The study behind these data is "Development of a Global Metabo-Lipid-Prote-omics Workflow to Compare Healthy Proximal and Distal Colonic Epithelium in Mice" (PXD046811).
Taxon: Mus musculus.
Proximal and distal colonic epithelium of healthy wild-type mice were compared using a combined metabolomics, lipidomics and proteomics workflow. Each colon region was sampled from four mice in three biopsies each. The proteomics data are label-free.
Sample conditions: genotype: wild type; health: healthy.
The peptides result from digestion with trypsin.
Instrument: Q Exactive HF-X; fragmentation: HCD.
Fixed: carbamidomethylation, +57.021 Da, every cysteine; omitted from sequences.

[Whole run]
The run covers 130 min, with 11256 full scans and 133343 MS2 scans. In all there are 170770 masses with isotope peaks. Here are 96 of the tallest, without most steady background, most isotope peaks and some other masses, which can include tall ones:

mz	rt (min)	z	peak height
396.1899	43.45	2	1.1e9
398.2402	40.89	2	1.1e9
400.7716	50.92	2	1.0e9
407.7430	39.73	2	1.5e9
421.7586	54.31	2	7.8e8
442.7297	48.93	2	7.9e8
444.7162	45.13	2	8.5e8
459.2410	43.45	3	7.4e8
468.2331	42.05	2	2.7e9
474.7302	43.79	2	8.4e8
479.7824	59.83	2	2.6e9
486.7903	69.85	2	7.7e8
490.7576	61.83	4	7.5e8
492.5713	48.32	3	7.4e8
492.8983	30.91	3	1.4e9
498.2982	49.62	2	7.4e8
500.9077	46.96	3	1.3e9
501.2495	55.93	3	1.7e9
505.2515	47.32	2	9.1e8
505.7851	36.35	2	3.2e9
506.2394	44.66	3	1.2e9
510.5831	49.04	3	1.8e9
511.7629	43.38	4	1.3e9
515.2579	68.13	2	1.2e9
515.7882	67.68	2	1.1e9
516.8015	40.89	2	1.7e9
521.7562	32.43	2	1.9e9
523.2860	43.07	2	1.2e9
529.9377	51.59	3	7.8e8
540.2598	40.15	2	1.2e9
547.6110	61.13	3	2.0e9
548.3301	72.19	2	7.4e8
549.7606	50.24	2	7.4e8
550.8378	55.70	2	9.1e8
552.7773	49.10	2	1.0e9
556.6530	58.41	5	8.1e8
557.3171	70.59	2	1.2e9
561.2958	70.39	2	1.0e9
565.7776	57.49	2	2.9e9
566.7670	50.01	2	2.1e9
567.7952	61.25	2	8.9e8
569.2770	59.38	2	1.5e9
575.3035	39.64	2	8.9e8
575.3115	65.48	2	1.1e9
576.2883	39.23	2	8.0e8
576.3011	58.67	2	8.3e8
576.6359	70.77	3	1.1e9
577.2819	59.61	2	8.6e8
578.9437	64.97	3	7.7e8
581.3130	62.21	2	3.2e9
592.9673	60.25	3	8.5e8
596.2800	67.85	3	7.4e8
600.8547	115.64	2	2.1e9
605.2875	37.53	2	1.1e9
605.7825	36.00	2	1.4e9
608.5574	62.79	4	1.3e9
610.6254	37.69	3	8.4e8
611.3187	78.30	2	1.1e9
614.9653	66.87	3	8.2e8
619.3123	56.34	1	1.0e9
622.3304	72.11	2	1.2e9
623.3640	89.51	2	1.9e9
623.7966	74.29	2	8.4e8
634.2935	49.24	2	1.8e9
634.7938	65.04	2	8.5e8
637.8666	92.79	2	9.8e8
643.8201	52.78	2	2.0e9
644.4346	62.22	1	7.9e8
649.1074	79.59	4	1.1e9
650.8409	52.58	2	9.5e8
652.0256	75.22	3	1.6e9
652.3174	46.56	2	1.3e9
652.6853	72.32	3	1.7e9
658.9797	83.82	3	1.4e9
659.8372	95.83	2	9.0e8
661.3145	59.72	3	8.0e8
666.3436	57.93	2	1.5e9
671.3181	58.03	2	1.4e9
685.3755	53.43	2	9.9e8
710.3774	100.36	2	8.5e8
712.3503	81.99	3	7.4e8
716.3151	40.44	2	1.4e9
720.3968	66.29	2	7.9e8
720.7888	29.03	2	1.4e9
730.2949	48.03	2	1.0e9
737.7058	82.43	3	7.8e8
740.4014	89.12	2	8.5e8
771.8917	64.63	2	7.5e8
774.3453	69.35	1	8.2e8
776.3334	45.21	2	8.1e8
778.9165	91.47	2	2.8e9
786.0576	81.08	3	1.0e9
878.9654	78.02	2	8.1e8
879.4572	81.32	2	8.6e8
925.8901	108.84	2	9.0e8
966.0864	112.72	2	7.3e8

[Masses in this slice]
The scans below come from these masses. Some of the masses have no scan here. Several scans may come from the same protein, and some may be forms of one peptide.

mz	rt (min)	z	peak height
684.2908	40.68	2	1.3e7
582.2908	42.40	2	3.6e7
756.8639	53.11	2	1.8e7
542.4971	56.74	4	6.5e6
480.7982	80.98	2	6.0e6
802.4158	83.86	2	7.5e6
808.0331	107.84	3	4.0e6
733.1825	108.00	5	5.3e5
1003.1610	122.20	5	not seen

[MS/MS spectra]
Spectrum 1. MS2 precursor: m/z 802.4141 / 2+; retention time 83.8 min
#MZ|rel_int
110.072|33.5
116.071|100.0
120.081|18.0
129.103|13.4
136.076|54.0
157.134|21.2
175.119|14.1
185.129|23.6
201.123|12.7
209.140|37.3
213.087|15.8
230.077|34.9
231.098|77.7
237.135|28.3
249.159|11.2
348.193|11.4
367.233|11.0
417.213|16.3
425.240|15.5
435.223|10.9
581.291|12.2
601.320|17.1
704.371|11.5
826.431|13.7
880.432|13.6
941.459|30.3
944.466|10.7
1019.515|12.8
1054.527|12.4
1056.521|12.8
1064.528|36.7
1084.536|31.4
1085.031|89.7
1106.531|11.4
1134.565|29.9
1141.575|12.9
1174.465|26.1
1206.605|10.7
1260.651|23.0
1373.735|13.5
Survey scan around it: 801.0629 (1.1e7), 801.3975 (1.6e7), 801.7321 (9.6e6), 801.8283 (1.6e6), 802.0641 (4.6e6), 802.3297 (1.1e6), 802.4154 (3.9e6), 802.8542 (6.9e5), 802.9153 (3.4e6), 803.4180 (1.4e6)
Putative IDs:
- ALYSLGSKEDPVLDP, near certain, 99%
Source protein: ADP-ribosylhydrolase ARH1 (Adprh, P54923)
Assigned peaks:
y1	116.07
y2	231.10
imm. Y	136.08
b10	1064.53
b2	185.13
b12	1260.65
a2	157.13
b4-H2O	417.21
y2-H2O	213.09
y4-H2O	425.24
b13	1373.74
y10	1056.52
int SL	201.12
b11^2	581.29
b3	348.19
b4	435.22

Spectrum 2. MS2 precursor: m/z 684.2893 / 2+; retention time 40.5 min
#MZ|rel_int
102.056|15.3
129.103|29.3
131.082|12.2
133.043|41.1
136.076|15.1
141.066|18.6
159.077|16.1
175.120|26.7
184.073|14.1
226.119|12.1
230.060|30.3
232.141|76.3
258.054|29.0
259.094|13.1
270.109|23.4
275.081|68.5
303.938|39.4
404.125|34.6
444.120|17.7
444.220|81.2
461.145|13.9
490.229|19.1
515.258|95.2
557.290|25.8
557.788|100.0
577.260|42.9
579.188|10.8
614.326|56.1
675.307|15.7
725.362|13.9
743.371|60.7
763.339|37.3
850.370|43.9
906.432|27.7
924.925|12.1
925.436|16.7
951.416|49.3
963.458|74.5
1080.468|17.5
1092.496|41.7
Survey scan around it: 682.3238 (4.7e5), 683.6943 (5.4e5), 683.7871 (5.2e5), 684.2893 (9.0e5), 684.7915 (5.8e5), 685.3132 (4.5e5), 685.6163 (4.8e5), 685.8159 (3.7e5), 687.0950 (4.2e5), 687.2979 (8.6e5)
Putative IDs:
- GTEETSWSGEER, near certain, 99%
Source protein: Splicing factor, arginine/serine-rich 19 (Scaf1, Q5U4C3)
Assigned peaks:
y8	951.42
y7	850.37
y5	577.26
y6	763.34
y1	175.12
b3-H2O	270.11
y4	490.23
b2-H2O	141.07
y9	1080.47
b2	159.08
imm. E	102.06
a2	131.08
Probable second peptide in the scan: CNEGYEVAPDGR, 2+, precursor 683.79. Ions: y2 232.14, b2 275.08, b3 404.13, y4 444.22, b4 461.15, y5 515.26, y6 614.33, y7 743.37, y8 906.43, y9 963.46, y10 1092.50

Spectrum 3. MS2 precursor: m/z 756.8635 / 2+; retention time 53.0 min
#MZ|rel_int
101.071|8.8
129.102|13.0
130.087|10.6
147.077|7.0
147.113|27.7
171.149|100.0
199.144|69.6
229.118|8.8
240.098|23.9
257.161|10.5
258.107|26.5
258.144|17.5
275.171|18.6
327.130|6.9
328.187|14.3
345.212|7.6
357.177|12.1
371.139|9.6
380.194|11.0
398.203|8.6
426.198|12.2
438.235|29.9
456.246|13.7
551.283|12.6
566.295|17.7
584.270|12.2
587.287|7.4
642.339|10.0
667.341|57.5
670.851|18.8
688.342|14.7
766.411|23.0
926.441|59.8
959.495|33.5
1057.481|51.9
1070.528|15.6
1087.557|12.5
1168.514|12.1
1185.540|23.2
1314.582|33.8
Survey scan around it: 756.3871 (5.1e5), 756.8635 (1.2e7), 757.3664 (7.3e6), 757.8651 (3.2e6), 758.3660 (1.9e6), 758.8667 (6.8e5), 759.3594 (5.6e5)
Putative IDs:
- VVEQMCVTQYQK, near certain, 99%
Source protein: Major prion protein (Prnp, P04925)
Assigned peaks:
a2	171.15
b2	199.14
y7	926.44
y5	667.34
y8	1057.48
y10	1314.58
y3	438.24
y1	147.11
int EQ	258.11
int EQ-H2O	240.10
y9	1185.54
y6	766.41
y2	275.17
y4	566.30
y2-NH3	258.14
b3	328.19
b4	456.25
y1-H2O	129.10
y9-H2O^2	584.27
int VEQ	357.18
y9-NH3	1168.51
y1-NH3	130.09
y2-H2O	257.16
int VE	229.12
imm. Q	101.07
b5	587.29
Probable second peptide in the scan: GDGPVQGTIHFEQK, 2+, precursor 756.88. Ions: b4 327.13, b5 426.20, y4 551.28, y5 688.34, y8 959.50, y9 1087.56

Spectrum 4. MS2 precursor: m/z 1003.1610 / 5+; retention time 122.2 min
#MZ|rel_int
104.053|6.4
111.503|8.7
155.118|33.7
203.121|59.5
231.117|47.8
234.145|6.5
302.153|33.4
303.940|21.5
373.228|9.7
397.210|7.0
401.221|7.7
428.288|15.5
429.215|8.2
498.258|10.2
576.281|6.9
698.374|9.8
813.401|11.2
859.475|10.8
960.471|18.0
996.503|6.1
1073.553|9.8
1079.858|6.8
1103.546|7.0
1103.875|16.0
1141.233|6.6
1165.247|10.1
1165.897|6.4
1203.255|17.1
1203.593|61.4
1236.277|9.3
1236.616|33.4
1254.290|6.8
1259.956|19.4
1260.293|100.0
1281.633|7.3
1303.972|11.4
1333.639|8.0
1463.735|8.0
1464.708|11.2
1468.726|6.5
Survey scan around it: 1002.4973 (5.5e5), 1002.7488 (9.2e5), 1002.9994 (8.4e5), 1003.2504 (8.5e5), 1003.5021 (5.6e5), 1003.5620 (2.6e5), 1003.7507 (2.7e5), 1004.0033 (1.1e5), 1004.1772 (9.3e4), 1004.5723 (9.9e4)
Putative IDs: no reliable match

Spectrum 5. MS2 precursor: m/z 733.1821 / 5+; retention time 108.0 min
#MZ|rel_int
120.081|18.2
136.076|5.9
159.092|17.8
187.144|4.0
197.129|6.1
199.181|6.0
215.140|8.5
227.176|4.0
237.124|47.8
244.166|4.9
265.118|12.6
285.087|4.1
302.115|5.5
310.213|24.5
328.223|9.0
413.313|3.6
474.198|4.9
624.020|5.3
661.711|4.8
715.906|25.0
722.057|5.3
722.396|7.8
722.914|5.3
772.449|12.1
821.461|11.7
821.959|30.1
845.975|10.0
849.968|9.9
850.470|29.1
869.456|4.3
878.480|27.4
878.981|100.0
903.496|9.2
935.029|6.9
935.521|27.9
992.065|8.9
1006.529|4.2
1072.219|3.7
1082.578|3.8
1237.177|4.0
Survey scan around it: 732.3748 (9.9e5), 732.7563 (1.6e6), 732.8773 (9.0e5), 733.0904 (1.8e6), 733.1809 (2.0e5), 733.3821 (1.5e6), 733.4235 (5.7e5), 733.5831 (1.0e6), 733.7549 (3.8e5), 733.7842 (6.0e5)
Putative IDs:
- TYWDLEFPHPVLPNFDFIGGLHCRPAKPLPK, very likely, 90%
Source protein: UDP-glucuronosyltransferase (Ugt2b34, Q8K154)
Assigned peaks:
a2	237.12
y13^2	715.91
int PVL	310.21
imm. F	120.08
imm. W	159.09
b2	265.12
y14^2	772.45
y15^2	845.98
y16^2	903.50
y19^3 iso1	722.40
imm. Y	136.08
y19^3	722.06
y2	244.17
int PNFD	474.20
y22^2	1237.18
y19^2	1082.58

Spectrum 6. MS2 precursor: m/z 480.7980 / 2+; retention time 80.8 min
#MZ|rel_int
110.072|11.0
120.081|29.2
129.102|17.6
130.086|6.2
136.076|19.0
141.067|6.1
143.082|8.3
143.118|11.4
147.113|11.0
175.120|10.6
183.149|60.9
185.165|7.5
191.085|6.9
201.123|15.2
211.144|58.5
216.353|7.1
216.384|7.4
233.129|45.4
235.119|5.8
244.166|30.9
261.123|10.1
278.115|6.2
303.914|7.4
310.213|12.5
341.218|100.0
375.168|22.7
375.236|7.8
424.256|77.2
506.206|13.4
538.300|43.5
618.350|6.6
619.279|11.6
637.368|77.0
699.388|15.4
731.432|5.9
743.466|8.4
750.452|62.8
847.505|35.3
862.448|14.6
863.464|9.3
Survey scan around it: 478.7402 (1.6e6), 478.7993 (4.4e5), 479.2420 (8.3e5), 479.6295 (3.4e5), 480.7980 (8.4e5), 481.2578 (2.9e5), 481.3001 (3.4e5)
Putative IDs:
- IPLVYSLR, near certain, 99%
Source protein: UDP-glucuronosyltransferase (Ugt2b34, Q8K154)
Assigned peaks:
y7^2	424.26
y5	637.37
y6	750.45
a2	183.15
b2	211.14
y4	538.30
y7	847.51
imm. Y	136.08
int SL	201.12
int PLV	310.21
y1	175.12
y3	375.24

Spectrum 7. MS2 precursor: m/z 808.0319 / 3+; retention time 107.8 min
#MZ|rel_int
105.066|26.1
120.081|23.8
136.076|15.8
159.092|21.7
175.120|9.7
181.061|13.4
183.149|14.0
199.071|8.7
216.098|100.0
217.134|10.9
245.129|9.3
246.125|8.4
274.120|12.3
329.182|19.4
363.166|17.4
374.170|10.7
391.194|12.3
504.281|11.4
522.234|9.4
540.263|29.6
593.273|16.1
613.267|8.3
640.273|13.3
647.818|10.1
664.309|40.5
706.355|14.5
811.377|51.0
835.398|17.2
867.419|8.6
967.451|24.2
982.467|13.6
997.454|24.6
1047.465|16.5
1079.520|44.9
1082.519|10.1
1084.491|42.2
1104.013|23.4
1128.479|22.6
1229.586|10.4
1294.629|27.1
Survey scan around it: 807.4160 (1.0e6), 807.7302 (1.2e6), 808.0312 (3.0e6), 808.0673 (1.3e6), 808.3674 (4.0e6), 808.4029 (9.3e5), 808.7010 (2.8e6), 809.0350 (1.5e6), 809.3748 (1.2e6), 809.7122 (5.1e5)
Putative IDs:
- SQLCPEHFEPLSWFCLSER, very likely, 90%
Source protein: B box and SPRY domain-containing protein (Bspry, Q80YW5)
Assigned peaks:
b2	216.10
y6	811.38
y8	1084.49
y5	664.31
y10	1294.63
y7	997.45
y15^2	967.45
imm. F	120.08
y17^2	1104.01
b9	1128.48
imm. W	159.09
b3	329.18
y16^2	1047.47
int PEHFE	640.27
y3	391.19
int LC	274.12
y4	504.28
y3-NH3	374.17
y10^2	647.82
y1	175.12
b2-NH3	199.07
int LC-CO	246.13
b10^2	613.27

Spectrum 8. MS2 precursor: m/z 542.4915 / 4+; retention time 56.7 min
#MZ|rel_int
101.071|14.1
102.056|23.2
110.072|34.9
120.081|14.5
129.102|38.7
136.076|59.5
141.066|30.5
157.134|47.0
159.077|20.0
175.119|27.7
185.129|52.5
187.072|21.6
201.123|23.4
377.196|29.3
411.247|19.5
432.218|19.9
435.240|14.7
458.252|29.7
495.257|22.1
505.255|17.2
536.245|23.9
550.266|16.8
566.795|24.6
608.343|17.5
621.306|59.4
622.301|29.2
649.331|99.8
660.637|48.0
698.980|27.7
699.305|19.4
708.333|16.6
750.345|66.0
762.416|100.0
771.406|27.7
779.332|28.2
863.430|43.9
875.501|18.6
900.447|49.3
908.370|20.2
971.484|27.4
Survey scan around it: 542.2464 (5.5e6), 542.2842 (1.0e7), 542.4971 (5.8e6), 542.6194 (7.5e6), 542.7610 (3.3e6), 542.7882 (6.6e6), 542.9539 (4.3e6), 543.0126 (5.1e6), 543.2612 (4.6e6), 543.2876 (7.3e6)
Putative IDs:
- ADGYRIPFN(+0.98)SHEGGCGAAMR, likely, 75%
Source protein: ADP-ribosylhydrolase ARH1 (Adprh, P54923), if the peptide is right
Assigned peaks:
imm. Y	136.08
imm. H	110.07
y3	377.20
y8	779.33
y1	175.12
imm. E	102.06
b2	187.07
y9	908.37
a2	159.08
y19^3	699.31
y5	505.26
imm. F	120.08

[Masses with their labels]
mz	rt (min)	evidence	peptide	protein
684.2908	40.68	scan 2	GTEETSWSGEER	Scaf1
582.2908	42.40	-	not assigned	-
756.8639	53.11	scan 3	VVEQMCVTQYQK	Prnp
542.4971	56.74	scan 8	ADGYRIPFN(+0.98)SHEGGCGAAMR (uncertain)	Adprh, if the peptide is right
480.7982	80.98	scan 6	IPLVYSLR	Ugt2b34
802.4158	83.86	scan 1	ALYSLGSKEDPVLDP	Adprh
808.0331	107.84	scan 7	SQLCPEHFEPLSWFCLSER	Bspry
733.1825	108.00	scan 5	TYWDLEFPHPVLPNFDFIGGLHCRPAKPLPK	Ugt2b34
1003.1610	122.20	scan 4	not assigned	-

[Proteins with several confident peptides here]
- Scans 5 and 6: 2 peptides of UDP-glucuronosyltransferase (Ugt2b34, Q8K154). These scans cover residues 169-176 and 263-293 of its 532 residues.